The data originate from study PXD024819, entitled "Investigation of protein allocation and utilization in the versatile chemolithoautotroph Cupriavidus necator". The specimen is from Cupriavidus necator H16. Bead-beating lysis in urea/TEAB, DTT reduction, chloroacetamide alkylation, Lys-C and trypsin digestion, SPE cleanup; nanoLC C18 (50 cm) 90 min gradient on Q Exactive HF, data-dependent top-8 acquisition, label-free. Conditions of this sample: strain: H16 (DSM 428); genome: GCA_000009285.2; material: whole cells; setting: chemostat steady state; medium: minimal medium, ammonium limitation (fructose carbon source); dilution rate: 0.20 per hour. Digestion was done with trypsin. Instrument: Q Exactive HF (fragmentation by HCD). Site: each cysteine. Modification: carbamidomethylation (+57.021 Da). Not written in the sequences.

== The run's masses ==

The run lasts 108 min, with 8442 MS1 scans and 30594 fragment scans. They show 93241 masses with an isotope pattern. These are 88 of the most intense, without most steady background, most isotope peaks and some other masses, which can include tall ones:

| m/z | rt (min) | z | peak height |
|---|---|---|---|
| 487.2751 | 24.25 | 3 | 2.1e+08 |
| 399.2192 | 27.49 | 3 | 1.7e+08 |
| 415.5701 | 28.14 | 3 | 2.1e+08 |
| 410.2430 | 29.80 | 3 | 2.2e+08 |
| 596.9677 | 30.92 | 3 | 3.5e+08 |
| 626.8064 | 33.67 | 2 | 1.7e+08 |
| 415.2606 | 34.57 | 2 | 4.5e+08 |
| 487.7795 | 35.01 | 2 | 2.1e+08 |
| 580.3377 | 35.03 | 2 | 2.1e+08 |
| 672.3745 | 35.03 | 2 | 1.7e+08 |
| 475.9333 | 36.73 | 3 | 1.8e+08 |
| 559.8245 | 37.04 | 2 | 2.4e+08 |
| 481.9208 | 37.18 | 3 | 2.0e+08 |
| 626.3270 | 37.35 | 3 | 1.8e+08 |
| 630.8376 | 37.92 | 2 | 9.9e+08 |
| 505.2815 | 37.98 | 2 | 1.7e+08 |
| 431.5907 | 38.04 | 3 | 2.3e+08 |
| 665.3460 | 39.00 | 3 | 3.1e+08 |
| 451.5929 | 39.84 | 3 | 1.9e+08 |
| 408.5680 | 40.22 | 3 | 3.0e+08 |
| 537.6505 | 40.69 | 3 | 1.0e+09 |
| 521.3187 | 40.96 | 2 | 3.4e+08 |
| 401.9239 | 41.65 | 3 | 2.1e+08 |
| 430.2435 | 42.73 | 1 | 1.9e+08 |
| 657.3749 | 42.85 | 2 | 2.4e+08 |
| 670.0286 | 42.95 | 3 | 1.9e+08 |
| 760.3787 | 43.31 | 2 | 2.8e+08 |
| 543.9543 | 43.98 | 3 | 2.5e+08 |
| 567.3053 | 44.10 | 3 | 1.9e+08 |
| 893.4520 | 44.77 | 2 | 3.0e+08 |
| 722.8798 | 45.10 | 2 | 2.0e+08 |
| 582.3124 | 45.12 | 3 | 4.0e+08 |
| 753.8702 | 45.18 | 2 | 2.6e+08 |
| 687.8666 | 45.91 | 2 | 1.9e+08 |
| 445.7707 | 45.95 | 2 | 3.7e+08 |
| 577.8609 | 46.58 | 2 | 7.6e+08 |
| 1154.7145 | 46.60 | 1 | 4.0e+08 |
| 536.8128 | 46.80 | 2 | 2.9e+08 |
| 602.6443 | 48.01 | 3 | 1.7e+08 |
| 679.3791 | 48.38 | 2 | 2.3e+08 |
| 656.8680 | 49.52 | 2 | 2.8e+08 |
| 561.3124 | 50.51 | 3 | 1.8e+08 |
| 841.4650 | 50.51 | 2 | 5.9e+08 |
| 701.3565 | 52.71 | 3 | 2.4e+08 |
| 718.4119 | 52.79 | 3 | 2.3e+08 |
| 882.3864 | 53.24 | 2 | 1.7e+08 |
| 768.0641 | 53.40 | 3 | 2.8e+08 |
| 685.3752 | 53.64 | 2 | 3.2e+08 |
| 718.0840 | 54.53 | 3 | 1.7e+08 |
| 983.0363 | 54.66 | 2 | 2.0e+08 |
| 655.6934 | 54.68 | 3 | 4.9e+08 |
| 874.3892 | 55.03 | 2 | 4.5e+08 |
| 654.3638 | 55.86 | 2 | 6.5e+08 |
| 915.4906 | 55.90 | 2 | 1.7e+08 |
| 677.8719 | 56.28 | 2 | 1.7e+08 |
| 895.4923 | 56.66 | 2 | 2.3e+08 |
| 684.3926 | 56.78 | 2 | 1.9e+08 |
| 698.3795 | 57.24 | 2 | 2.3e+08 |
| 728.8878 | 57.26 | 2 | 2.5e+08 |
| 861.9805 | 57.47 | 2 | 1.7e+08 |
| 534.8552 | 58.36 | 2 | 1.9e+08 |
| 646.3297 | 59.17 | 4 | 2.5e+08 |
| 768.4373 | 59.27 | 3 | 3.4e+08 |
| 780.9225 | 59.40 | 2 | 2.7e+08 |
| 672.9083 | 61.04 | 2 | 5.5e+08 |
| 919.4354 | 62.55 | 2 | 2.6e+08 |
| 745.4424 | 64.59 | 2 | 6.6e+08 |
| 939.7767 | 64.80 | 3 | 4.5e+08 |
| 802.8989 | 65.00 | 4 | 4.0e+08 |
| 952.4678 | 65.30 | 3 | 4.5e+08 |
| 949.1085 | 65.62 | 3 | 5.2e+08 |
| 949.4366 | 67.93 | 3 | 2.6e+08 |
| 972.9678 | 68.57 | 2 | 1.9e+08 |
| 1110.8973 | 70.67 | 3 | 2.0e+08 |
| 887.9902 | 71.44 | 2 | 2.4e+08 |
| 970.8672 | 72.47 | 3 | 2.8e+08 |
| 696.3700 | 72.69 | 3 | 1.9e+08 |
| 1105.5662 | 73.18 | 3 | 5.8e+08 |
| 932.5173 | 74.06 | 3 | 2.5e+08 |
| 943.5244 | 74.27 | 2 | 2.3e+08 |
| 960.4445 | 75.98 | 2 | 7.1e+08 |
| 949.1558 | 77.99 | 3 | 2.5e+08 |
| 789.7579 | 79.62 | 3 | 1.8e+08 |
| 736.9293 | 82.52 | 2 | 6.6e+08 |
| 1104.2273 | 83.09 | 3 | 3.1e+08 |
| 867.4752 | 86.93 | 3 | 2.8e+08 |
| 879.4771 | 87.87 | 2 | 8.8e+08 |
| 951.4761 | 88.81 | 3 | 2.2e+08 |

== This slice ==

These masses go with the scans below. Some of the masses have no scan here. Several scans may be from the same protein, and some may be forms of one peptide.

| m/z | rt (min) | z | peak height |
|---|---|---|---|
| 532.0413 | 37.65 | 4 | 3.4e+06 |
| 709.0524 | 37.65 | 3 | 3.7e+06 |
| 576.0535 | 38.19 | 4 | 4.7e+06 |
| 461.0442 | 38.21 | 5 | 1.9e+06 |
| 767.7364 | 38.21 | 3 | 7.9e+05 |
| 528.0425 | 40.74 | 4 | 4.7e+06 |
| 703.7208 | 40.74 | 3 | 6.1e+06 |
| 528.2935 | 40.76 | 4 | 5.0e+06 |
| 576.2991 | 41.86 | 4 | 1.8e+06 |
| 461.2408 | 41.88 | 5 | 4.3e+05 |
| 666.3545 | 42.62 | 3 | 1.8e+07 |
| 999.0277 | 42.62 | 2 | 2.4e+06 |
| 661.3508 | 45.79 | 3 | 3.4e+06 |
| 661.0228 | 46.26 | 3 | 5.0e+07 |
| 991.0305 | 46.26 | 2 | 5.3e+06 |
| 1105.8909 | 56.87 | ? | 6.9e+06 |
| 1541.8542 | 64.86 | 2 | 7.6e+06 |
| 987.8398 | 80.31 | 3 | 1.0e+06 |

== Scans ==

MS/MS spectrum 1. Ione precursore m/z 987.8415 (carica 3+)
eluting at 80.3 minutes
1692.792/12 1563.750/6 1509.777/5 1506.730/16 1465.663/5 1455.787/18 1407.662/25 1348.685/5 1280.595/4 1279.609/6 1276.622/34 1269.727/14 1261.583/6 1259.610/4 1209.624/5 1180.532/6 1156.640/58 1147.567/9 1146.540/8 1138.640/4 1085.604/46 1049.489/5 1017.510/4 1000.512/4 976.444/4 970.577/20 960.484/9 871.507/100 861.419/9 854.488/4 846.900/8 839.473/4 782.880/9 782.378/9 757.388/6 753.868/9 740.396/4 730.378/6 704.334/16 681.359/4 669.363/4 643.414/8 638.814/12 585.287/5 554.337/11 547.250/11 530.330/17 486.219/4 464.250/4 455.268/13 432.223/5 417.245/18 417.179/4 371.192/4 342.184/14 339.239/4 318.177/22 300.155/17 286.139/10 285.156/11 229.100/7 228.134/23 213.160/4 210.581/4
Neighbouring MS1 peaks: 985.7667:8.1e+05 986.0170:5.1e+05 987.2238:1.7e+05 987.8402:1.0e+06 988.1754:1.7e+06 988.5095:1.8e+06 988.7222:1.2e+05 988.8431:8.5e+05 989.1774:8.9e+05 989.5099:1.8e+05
First choice: NLGFDPLKDFEMVGEIADVPMILVGNK
Estimated probability: 0.99
From: Probable extra-cytoplasmic solute receptor (H16_A0198, Q0KF71)
Marked peaks: 213.160 [LV internal], 228.134 [b2], 229.100 [PM internal], 285.156 [b3], 286.139 [VGE internal], 300.155 [GEI internal], 318.177 [y3], 339.239 [PLK internal], 342.184 [PMI internal], 371.192 [GEIA internal], 417.179 [GFDP internal], 417.245 [y4], 432.223 [b4], 455.268 [PMIL internal], 530.330 [y5], 547.250 [b5], 554.337 [PMILV internal], 638.814 [b11++], 643.414 [y6], 704.334 [b12++], 730.378 [PLKDFE internal], 753.868 [b13++], 757.388 [b7], 782.378 [b14++], 782.880 [b14++ iso1], 846.900 [b15++], 854.488 [y8-NH3], 871.507 [y8], 970.577 [y9], 1000.512 [b9], 1085.604 [y10], 1156.640 [y11], 1269.727 [y12], 1276.622 [b11], 1407.662 [b12], 1455.787 [y14], 1506.730 [b13], 1563.750 [b14], 1692.792 [b15]

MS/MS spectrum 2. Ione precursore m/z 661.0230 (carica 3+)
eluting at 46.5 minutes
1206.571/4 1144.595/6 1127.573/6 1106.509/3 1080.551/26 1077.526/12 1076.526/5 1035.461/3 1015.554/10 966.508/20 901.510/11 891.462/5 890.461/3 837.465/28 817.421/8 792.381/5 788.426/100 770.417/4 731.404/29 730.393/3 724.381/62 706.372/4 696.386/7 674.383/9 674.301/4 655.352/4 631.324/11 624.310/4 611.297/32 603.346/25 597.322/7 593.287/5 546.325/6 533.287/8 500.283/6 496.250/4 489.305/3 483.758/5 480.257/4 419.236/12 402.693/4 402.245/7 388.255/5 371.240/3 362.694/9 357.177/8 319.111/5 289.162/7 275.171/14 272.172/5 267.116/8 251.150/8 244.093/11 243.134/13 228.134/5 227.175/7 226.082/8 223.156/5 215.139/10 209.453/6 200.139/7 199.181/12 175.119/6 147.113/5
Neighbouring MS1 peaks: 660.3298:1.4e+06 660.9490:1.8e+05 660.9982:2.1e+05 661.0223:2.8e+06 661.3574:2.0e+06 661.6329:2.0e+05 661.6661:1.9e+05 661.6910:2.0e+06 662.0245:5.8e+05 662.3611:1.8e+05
First choice: HLGATMIIENLGGAGGTIGAK
Estimated probability: 0.99
From: Probable extra-cytoplasmic solute receptor (H16_A0198, Q0KF71)
Marked peaks: 147.113 [y1], 199.181 [II-CO internal], 200.139 [y2-H2O], 215.139 [TI internal], 223.156 [a2], 226.082 [EN-H2O internal], 227.175 [II internal], 228.134 [NL internal], 243.134 [IE internal], 244.093 [EN internal], 251.150 [b2], 275.171 [y3], 357.177 [IEN internal], 362.694 [b7++], 388.255 [y4], 419.236 [b8++], 480.257 [b5], 483.758 [b9++], 489.305 [y5], 546.325 [y6], 593.287 [b6-H2O], 597.322 [b11++], 603.346 [y7], 611.297 [b6], 655.352 [precursor-NH3+++], 674.383 [y8], 696.386 [a7], 706.372 [b7-H2O], 724.381 [b7], 731.404 [y9], 770.417 [y10-H2O], 788.426 [y10], 837.465 [b8], 901.510 [y11], 966.508 [b9], 1015.554 [y12], 1080.551 [b10], 1127.573 [y13-NH3], 1144.595 [y13]

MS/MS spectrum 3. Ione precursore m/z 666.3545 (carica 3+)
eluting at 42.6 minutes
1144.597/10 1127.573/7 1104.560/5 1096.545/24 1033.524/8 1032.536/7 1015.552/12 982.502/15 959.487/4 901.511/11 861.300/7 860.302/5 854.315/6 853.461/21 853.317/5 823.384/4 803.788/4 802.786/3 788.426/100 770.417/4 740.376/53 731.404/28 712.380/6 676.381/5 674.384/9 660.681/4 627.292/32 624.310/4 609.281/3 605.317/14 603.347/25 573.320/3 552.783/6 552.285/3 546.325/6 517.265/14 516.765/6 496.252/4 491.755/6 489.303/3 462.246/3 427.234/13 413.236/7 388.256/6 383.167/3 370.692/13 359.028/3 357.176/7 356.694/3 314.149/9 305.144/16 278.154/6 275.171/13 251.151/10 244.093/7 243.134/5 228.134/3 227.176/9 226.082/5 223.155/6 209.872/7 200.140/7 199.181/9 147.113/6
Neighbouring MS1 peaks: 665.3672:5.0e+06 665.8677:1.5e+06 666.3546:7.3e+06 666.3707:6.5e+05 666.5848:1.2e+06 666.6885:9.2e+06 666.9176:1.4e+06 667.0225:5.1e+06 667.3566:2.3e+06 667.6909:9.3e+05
Relative to scan 2, this peptide measures about 15.99 Da heavier. Recurring here: scan 2's y6, y7, y8, y9, y10, y11, y12 and y13. Shifted by that mass, divided by the ion's charge: that scan's b6 to 627.292, b7 to 740.376, b7++ to 370.692, b8 to 853.461, b8++ to 427.234.
First choice: HLGATM[+15.9949]IIENLGGAGGTIGAK
Estimated probability: 0.99
From: Probable extra-cytoplasmic solute receptor (H16_A0198, Q0KF71)
Marked peaks: 147.113 [y1], 199.181 [II-CO internal], 200.140 [y2-H2O], 223.155 [a2], 226.082 [EN-H2O internal], 227.176 [II internal], 228.134 [NL internal], 243.134 [IE internal], 244.093 [EN internal], 251.151 [b2], 275.171 [y3], 305.144 [b6-H2O++], 314.149 [b6++], 357.176 [IEN internal], 370.692 [b7++], 388.256 [y4], 427.234 [b8++], 462.246 [b5-H2O], 489.303 [y5], 491.755 [b9++], 546.325 [y6], 603.347 [y7], 605.317 [b11++], 609.281 [b6-H2O], 627.292 [b6], 660.681 [precursor-NH3+++], 674.384 [y8], 676.381 [b7-CH4SO], 712.380 [a7], 731.404 [y9], 740.376 [b7], 770.417 [y10-H2O], 788.426 [y10], 853.461 [b8], 901.511 [y11], 982.502 [b9], 1015.552 [y12], 1096.545 [b10], 1127.573 [y13-NH3], 1144.597 [y13]

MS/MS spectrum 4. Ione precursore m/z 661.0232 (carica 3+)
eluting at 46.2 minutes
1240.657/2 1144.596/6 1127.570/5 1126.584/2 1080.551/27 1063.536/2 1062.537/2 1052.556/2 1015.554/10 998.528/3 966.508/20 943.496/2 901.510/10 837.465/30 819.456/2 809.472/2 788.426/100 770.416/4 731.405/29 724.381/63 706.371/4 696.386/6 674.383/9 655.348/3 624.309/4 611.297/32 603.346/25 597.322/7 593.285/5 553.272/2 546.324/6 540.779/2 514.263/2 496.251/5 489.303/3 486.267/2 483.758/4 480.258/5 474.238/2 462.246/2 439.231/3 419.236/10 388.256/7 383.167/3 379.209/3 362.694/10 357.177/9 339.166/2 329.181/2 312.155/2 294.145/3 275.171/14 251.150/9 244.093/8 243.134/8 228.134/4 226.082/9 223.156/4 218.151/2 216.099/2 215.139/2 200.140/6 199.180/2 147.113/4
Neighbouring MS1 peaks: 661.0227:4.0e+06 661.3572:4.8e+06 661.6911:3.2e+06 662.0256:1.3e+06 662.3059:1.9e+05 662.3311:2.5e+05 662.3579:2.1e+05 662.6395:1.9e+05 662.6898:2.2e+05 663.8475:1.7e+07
Same precursor as scan 2 and at about the same time. The peaks in common include scan 2's y6, y7, y8, y9, y10, y11, y12 and y13.
First choice: HLGATMIIENLGGAGGTIGAK
Estimated probability: 0.99
From: Probable extra-cytoplasmic solute receptor (H16_A0198, Q0KF71)
Marked peaks: 147.113 [y1], 200.140 [y2-H2O], 215.139 [TI internal], 216.099 [GGT internal], 218.151 [y2], 223.156 [a2], 226.082 [EN-H2O internal], 228.134 [NL internal], 243.134 [IE internal], 244.093 [EN internal], 251.150 [b2], 275.171 [y3], 329.181 [y8-NH3++], 339.166 [IEN-H2O internal], 357.177 [IEN internal], 362.694 [b7++], 379.209 [b4], 388.256 [y4], 419.236 [b8++], 462.246 [b5-H2O], 480.258 [b5], 483.758 [b9++], 489.303 [y5], 540.779 [b10++], 546.324 [y6], 593.285 [b6-H2O], 597.322 [b11++], 603.346 [y7], 611.297 [b6], 655.348 [precursor-NH3+++], 674.383 [y8], 696.386 [a7], 706.371 [b7-H2O], 724.381 [b7], 731.405 [y9], 770.416 [y10-H2O], 788.426 [y10], 809.472 [a8], 819.456 [b8-H2O], 837.465 [b8], 901.510 [y11], 966.508 [b9], 998.528 [y12-NH3], 1015.554 [y12], 1052.556 [a10], 1062.537 [b10-H2O], 1063.536 [b10-H2O iso1], 1080.551 [b10], 1126.584 [y13-H2O], 1127.570 [y13-NH3], 1144.596 [y13], 1240.657 [y14-NH3]

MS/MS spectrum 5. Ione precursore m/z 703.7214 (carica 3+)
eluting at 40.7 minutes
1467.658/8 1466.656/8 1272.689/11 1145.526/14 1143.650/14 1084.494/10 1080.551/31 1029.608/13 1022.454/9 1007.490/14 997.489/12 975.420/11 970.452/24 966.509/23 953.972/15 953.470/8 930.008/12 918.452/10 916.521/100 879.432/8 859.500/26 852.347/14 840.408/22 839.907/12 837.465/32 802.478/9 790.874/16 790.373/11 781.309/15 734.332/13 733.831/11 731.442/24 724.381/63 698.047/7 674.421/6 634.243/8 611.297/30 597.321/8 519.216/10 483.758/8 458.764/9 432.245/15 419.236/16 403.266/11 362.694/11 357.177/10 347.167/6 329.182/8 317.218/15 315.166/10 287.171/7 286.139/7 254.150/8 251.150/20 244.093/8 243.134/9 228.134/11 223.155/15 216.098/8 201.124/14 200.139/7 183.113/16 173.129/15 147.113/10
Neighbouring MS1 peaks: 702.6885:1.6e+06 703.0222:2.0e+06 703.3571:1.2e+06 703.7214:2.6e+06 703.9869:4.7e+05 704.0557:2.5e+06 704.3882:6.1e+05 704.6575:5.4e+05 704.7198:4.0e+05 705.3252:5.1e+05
Compared with scan 4, this peptide measures about 128.09 Da heavier. Recurring here: scan 4's b7++, b8, b8++, b9, b9++, b10, b11++ and y1. Shifted by that mass: scan 4's y3 to 403.266 (y4 here), y6 to 674.421 (y7 here), y7 to 731.442 (y8 here), y8 to 802.478 (y9 here), y9 to 859.500 (y10 here).
First choice: HLGATMIIENLGGAGGTIGAKK
Estimated probability: 0.99
From: Probable extra-cytoplasmic solute receptor (H16_A0198, Q0KF71)
Marked peaks: 147.113 [y1], 200.139 [AK internal], 216.098 [GGT internal], 223.155 [a2], 228.134 [NL internal], 243.134 [IE internal], 244.093 [EN internal], 251.150 [b2], 329.182 [GGTI internal], 357.177 [IEN internal], 362.694 [b7++], 403.266 [y4], 419.236 [b8++], 458.764 [y11++], 483.758 [b9++], 597.321 [b11++], 611.297 [b6], 674.421 [y7], 698.047 [precursor-NH3+++], 724.381 [b7], 731.442 [y8], 802.478 [y9], 837.465 [b8], 859.500 [y10], 916.521 [y11], 930.008 [y20++], 966.509 [b9], 1029.608 [y12], 1080.551 [b10], 1143.650 [y13], 1272.689 [y14]

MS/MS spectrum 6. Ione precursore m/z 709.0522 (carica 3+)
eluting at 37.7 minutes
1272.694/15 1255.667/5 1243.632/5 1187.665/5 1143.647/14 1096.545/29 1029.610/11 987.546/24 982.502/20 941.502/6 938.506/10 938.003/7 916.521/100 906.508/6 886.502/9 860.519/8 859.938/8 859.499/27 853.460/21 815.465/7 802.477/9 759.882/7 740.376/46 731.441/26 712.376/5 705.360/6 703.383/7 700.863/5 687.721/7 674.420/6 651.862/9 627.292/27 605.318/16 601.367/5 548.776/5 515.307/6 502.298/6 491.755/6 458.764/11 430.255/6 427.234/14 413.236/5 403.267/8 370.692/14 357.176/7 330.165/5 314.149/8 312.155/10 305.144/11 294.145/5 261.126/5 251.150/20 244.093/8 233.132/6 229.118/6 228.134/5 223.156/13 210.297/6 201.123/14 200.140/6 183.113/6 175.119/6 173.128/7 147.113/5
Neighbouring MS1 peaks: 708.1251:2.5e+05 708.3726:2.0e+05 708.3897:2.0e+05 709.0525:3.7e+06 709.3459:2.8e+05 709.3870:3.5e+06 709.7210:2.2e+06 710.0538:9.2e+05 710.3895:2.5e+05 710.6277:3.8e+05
Compared with scan 5, the neutral mass is about 15.99 Da heavier. Shared peaks include that scan's y8, y9, y10, y11, y11++, y12, y13 and y14. Moved by the same mass, divided by the ion's charge: scan 5's b6 to 627.292, b7 to 740.376, b7++ to 370.692, b8 to 853.460, b8++ to 427.234.
First choice: HLGATM[+15.9949]IIENLGGAGGTIGAKK
Estimated probability: 0.99
From: Probable extra-cytoplasmic solute receptor (H16_A0198, Q0KF71)
Marked peaks: 147.113 [y1], 200.140 [AK internal], 223.156 [a2], 228.134 [NL internal], 233.132 [M[+15.9949]I-CO internal], 244.093 [EN internal], 251.150 [b2], 261.126 [M[+15.9949]I internal], 305.144 [b6-H2O++], 314.149 [b6++], 357.176 [IEN internal], 370.692 [b7++], 403.267 [y4], 427.234 [b8++], 430.255 [y10++], 458.764 [y11++], 491.755 [b9++], 515.307 [y12++], 548.776 [b10++], 605.318 [b11++], 627.292 [b6], 674.420 [y7], 687.721 [precursor-CH4SO+++], 703.383 [precursor-NH3+++], 731.441 [y8], 740.376 [b7], 802.477 [y9], 853.460 [b8], 859.499 [y10], 916.521 [y11], 938.003 [y20++], 938.506 [y20++ iso1], 982.502 [b9], 1029.610 [y12], 1096.545 [b10], 1143.647 [y13], 1255.667 [y14-NH3], 1272.694 [y14]

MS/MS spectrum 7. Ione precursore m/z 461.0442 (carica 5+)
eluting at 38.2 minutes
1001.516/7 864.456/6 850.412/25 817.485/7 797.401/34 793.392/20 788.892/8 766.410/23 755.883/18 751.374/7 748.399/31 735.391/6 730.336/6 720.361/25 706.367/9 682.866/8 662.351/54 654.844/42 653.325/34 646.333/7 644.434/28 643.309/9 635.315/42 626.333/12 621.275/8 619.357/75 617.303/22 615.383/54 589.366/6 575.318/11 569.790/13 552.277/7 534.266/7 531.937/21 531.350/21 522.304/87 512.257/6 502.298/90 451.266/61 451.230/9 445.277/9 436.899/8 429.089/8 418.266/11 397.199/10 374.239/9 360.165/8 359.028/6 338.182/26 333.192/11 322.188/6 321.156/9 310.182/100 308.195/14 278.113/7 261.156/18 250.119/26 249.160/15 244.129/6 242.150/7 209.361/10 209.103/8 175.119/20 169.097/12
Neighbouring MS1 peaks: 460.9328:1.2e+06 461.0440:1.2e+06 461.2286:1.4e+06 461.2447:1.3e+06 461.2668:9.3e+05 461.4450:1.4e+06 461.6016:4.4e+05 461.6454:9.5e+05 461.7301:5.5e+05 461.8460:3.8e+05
First choice: NDGHTLLIHHIGMATAPALYR
Estimated probability: 0.99
From: Probable extra-cytoplasmic solute receptor (H16_A0198, Q0KF71)
Marked peaks: 169.097 [AP internal], 175.119 [y1], 244.129 [ATA internal], 310.182 [y5++], 321.156 [y2-NH3], 338.182 [y2], 436.899 [b12+++], 451.266 [y3], 522.304 [y4], 569.790 [b10++], 619.357 [y5], 626.333 [b11++], 646.333 [b12-NH3++], 654.844 [b12++], 720.361 [b13++], 751.374 [b7], 755.883 [b14++], 797.401 [b15-H2O++], 864.456 [b8], 1001.516 [b9]

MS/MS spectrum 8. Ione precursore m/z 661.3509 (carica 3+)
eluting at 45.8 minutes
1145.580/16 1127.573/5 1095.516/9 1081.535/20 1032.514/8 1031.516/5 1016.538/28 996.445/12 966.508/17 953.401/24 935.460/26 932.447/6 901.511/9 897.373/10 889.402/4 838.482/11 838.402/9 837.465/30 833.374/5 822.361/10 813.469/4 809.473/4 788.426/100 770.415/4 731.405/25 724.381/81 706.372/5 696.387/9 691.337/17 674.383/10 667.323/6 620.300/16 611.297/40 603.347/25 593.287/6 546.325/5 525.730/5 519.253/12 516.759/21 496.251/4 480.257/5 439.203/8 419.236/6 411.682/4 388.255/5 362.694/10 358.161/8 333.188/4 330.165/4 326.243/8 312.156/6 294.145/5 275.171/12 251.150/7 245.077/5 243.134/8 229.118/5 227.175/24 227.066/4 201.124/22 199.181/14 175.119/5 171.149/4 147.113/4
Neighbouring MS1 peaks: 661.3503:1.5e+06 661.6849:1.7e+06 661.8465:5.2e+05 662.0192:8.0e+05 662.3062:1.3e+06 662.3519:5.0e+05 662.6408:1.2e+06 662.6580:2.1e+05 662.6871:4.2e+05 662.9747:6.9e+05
Relative to scan 4, the neutral mass is about 0.98 Da heavier. Shared peaks include scan 4's y3, y4, y6, y7, y8, y9, y10 and y11. Shifted by that mass: scan 4's b10 to 1081.535, y12 to 1016.538, y13 to 1145.580.
First choice: HLGATMIIEN[+0.9840]LGGAGGTIGAK
Estimated probability: 0.99
From: Probable extra-cytoplasmic solute receptor (H16_A0198, Q0KF71)
Marked peaks: 147.113 [y1], 199.181 [II-CO internal], 201.124 [y2-NH3], 227.066 [EN[+0.9840]-H2O internal], 227.175 [II internal], 229.118 [N[+0.9840]L internal], 243.134 [IE internal], 245.077 [EN[+0.9840] internal], 251.150 [b2], 275.171 [y3], 358.161 [IEN[+0.9840] internal], 362.694 [b7++], 388.255 [y4], 419.236 [b8++], 480.257 [b5], 546.325 [y6], 593.287 [b6-H2O], 603.347 [y7], 611.297 [b6], 674.383 [y8], 696.387 [a7], 706.372 [b7-H2O], 724.381 [b7], 731.405 [y9], 770.415 [y10-H2O], 788.426 [y10], 809.473 [a8], 837.465 [b8], 901.511 [y11], 966.508 [b9], 1016.538 [y12], 1081.535 [b10], 1127.573 [y13-H2O], 1145.580 [y13]

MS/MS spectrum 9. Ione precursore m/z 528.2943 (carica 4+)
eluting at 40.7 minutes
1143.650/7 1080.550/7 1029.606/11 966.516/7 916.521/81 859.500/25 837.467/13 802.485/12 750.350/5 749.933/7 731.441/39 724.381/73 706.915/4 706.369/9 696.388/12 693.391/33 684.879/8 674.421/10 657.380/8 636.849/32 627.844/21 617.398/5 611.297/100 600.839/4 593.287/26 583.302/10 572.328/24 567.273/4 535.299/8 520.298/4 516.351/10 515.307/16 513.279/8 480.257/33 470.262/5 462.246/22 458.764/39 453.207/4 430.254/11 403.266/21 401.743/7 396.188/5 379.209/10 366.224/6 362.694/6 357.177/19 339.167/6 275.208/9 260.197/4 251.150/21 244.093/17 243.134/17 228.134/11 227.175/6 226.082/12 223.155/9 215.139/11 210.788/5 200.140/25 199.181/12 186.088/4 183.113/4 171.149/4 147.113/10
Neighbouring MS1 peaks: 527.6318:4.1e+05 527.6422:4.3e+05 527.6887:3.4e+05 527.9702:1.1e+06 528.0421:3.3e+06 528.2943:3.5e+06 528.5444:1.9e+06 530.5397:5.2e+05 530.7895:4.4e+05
First choice: HLGATMIIENLGGAGGTIGAKK at M+1
Estimated probability: 0.99
From: Probable extra-cytoplasmic solute receptor (H16_A0198, Q0KF71)
Marked peaks: 147.113 [y1], 186.088 [GGA internal], 199.181 [II-CO internal], 200.140 [AK internal], 215.139 [TI internal], 223.155 [a2], 226.082 [EN-H2O internal], 227.175 [II internal], 228.134 [NL internal], 243.134 [IE internal], 244.093 [EN internal], 251.150 [b2], 275.208 [y2], 339.167 [IEN-H2O internal], 357.177 [IEN internal], 362.694 [b7++], 366.224 [y8++], 379.209 [b4], 401.743 [y9++], 403.266 [y4], 430.254 [y10++], 458.764 [y11++], 462.246 [b5-H2O], 470.262 [IIEN internal], 480.257 [b5], 515.307 [y12++], 516.351 [y5], 572.328 [y13++], 583.302 [a6], 593.287 [b6-H2O], 611.297 [b6], 617.398 [y6], 627.844 [y14-H2O++], 636.849 [y14++], 674.421 [y7], 684.879 [y15-NH3++], 693.391 [y15++], 696.388 [a7], 706.369 [b7-H2O], 724.381 [b7], 731.441 [y8], 749.933 [y16++], 802.485 [y9], 837.467 [b8], 859.500 [y10], 916.521 [y11], 966.516 [b9], 1029.606 [y12], 1080.550 [b10], 1143.650 [y13]

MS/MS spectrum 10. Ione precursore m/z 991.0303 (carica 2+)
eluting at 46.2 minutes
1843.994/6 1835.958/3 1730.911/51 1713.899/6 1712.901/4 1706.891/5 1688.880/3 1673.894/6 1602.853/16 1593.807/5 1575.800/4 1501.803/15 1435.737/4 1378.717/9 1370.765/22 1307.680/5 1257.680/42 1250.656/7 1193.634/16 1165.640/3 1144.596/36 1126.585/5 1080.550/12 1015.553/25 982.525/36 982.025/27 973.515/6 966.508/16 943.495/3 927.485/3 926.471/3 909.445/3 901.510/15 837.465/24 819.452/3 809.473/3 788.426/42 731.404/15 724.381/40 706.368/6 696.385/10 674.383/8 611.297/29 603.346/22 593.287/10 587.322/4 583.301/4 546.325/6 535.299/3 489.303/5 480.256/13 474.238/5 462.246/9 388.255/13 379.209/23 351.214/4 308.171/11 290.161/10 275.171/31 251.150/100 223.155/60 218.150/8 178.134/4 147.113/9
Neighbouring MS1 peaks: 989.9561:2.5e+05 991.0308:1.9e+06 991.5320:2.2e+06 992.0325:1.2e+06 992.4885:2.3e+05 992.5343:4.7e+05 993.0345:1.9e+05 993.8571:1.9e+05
The same neutral mass as scan 2, at another charge and at about the same time. Recurring here: that scan's y6, y7, y8, y9, y10, y11, y12 and y13.
First choice: HLGATMIIENLGGAGGTIGAK
Estimated probability: 0.99
From: Probable extra-cytoplasmic solute receptor (H16_A0198, Q0KF71)
Marked peaks: 147.113 [y1], 218.150 [y2], 223.155 [a2], 251.150 [b2], 275.171 [y3], 290.161 [b3-H2O], 308.171 [b3], 351.214 [a4], 379.209 [b4], 388.255 [y4], 462.246 [b5-H2O], 480.256 [b5], 489.303 [y5], 546.325 [y6], 583.301 [a6], 593.287 [b6-H2O], 603.346 [y7], 611.297 [b6], 674.383 [y8], 696.385 [a7], 706.368 [b7-H2O], 724.381 [b7], 731.404 [y9], 788.426 [y10], 809.473 [a8], 819.452 [b8-H2O], 837.465 [b8], 901.510 [y11], 966.508 [b9], 982.025 [precursor-H2O++], 982.525 [precursor-NH3++], 1015.553 [y12], 1080.550 [b10], 1126.585 [y13-H2O], 1144.596 [y13], 1165.640 [a11], 1193.634 [b11], 1250.656 [b12], 1257.680 [y14], 1307.680 [b13], 1370.765 [y15], 1378.717 [b14], 1435.737 [b15], 1501.803 [y16], 1575.800 [b17-H2O], 1593.807 [b17], 1602.853 [y17], 1673.894 [y18], 1688.880 [b18-H2O], 1706.891 [b18], 1712.901 [y19-H2O], 1713.899 [y19-H2O iso1], 1730.911 [y19], 1843.994 [y20]

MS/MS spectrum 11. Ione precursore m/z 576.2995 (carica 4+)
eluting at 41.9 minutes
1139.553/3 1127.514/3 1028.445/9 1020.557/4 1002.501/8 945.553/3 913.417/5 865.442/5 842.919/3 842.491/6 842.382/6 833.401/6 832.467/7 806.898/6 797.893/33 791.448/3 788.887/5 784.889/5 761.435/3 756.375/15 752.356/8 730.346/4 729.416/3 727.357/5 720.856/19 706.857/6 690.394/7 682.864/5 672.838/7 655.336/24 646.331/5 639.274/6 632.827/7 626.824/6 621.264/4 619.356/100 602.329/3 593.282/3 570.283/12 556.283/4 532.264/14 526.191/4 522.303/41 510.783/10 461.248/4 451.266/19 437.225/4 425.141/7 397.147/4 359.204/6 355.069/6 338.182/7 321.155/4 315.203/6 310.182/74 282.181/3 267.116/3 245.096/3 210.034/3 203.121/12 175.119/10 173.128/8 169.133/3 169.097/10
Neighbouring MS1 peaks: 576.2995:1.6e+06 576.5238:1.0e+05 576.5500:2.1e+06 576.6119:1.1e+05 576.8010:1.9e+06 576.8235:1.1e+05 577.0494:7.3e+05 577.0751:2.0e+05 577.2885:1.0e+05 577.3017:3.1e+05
Compared with scan 7, this peptide measures about 0.98 Da heavier. The peaks in common include scan 7's y1, y2, y3, y4, y5 and y5++. Shifted by that mass, divided by the ion's charge: that scan's b7 to 752.356, b8 to 865.442, b9 to 1002.501, b10++ to 570.283, b11++ to 626.824.
First choice: N[+0.9840]DGHTLLIHHIGMATAPALYR
Estimated probability: 0.95
From: Probable extra-cytoplasmic solute receptor (H16_A0198, Q0KF71)
Marked peaks: 169.097 [AP internal], 175.119 [y1], 282.181 [PAL internal], 310.182 [y5++], 321.155 [y2-NH3], 338.182 [y2], 397.147 [a4], 425.141 [b4], 437.225 [b12+++], 451.266 [y3], 522.303 [y4], 526.191 [b5], 570.283 [b10++], 602.329 [y5-NH3], 619.356 [y5], 621.264 [b6-H2O], 626.824 [b11++], 639.274 [b6], 646.331 [b12-H2O++], 655.336 [b12++], 690.394 [y6], 720.856 [b13++], 752.356 [b7], 756.375 [b14++], 791.448 [y7], 797.893 [b15-H2O++], 806.898 [b15++], 865.442 [b8], 1002.501 [b9], 1139.553 [b10]

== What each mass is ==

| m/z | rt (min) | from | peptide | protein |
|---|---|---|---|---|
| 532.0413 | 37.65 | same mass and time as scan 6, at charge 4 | HLGATM[+15.9949]IIENLGGAGGTIGAKK | Probable extra-cytoplasmic solute receptor (Q0KF71) |
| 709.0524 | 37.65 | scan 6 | HLGATM[+15.9949]IIENLGGAGGTIGAKK | Probable extra-cytoplasmic solute receptor (Q0KF71) |
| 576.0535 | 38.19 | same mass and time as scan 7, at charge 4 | NDGHTLLIHHIGMATAPALYR | Probable extra-cytoplasmic solute receptor (Q0KF71) |
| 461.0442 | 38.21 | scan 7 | NDGHTLLIHHIGMATAPALYR | Probable extra-cytoplasmic solute receptor (Q0KF71) |
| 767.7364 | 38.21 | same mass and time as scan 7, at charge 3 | NDGHTLLIHHIGMATAPALYR | Probable extra-cytoplasmic solute receptor (Q0KF71) |
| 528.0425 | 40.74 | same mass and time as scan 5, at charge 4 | HLGATMIIENLGGAGGTIGAKK | Probable extra-cytoplasmic solute receptor (Q0KF71) |
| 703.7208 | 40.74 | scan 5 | HLGATMIIENLGGAGGTIGAKK | Probable extra-cytoplasmic solute receptor (Q0KF71) |
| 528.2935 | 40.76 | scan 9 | HLGATMIIENLGGAGGTIGAKK at M+1 | Probable extra-cytoplasmic solute receptor (Q0KF71) |
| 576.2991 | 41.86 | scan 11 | N[+0.9840]DGHTLLIHHIGMATAPALYR | Probable extra-cytoplasmic solute receptor (Q0KF71) |
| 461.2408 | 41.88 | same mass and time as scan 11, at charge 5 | N[+0.9840]DGHTLLIHHIGMATAPALYR | Probable extra-cytoplasmic solute receptor (Q0KF71) |
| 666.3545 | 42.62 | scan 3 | HLGATM[+15.9949]IIENLGGAGGTIGAK | Probable extra-cytoplasmic solute receptor (Q0KF71) |
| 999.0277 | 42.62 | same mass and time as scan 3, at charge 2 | HLGATM[+15.9949]IIENLGGAGGTIGAK | Probable extra-cytoplasmic solute receptor (Q0KF71) |
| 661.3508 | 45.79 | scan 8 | HLGATMIIEN[+0.9840]LGGAGGTIGAK | Probable extra-cytoplasmic solute receptor (Q0KF71) |
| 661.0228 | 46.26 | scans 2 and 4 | HLGATMIIENLGGAGGTIGAK | Probable extra-cytoplasmic solute receptor (Q0KF71) |
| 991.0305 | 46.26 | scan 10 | HLGATMIIENLGGAGGTIGAK | Probable extra-cytoplasmic solute receptor (Q0KF71) |
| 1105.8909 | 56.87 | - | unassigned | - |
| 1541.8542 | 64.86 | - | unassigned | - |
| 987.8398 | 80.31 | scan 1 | NLGFDPLKDFEMVGEIADVPMILVGNK | Probable extra-cytoplasmic solute receptor (Q0KF71) |

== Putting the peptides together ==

- Scans 1, 2, 3, 4, 5, 6, 7, 8, 9, 10 and 11: 4 peptides of Probable extra-cytoplasmic solute receptor (H16_A0198, Q0KF71). These scans cover residues 60-81 and 87-134 of its 328 residues.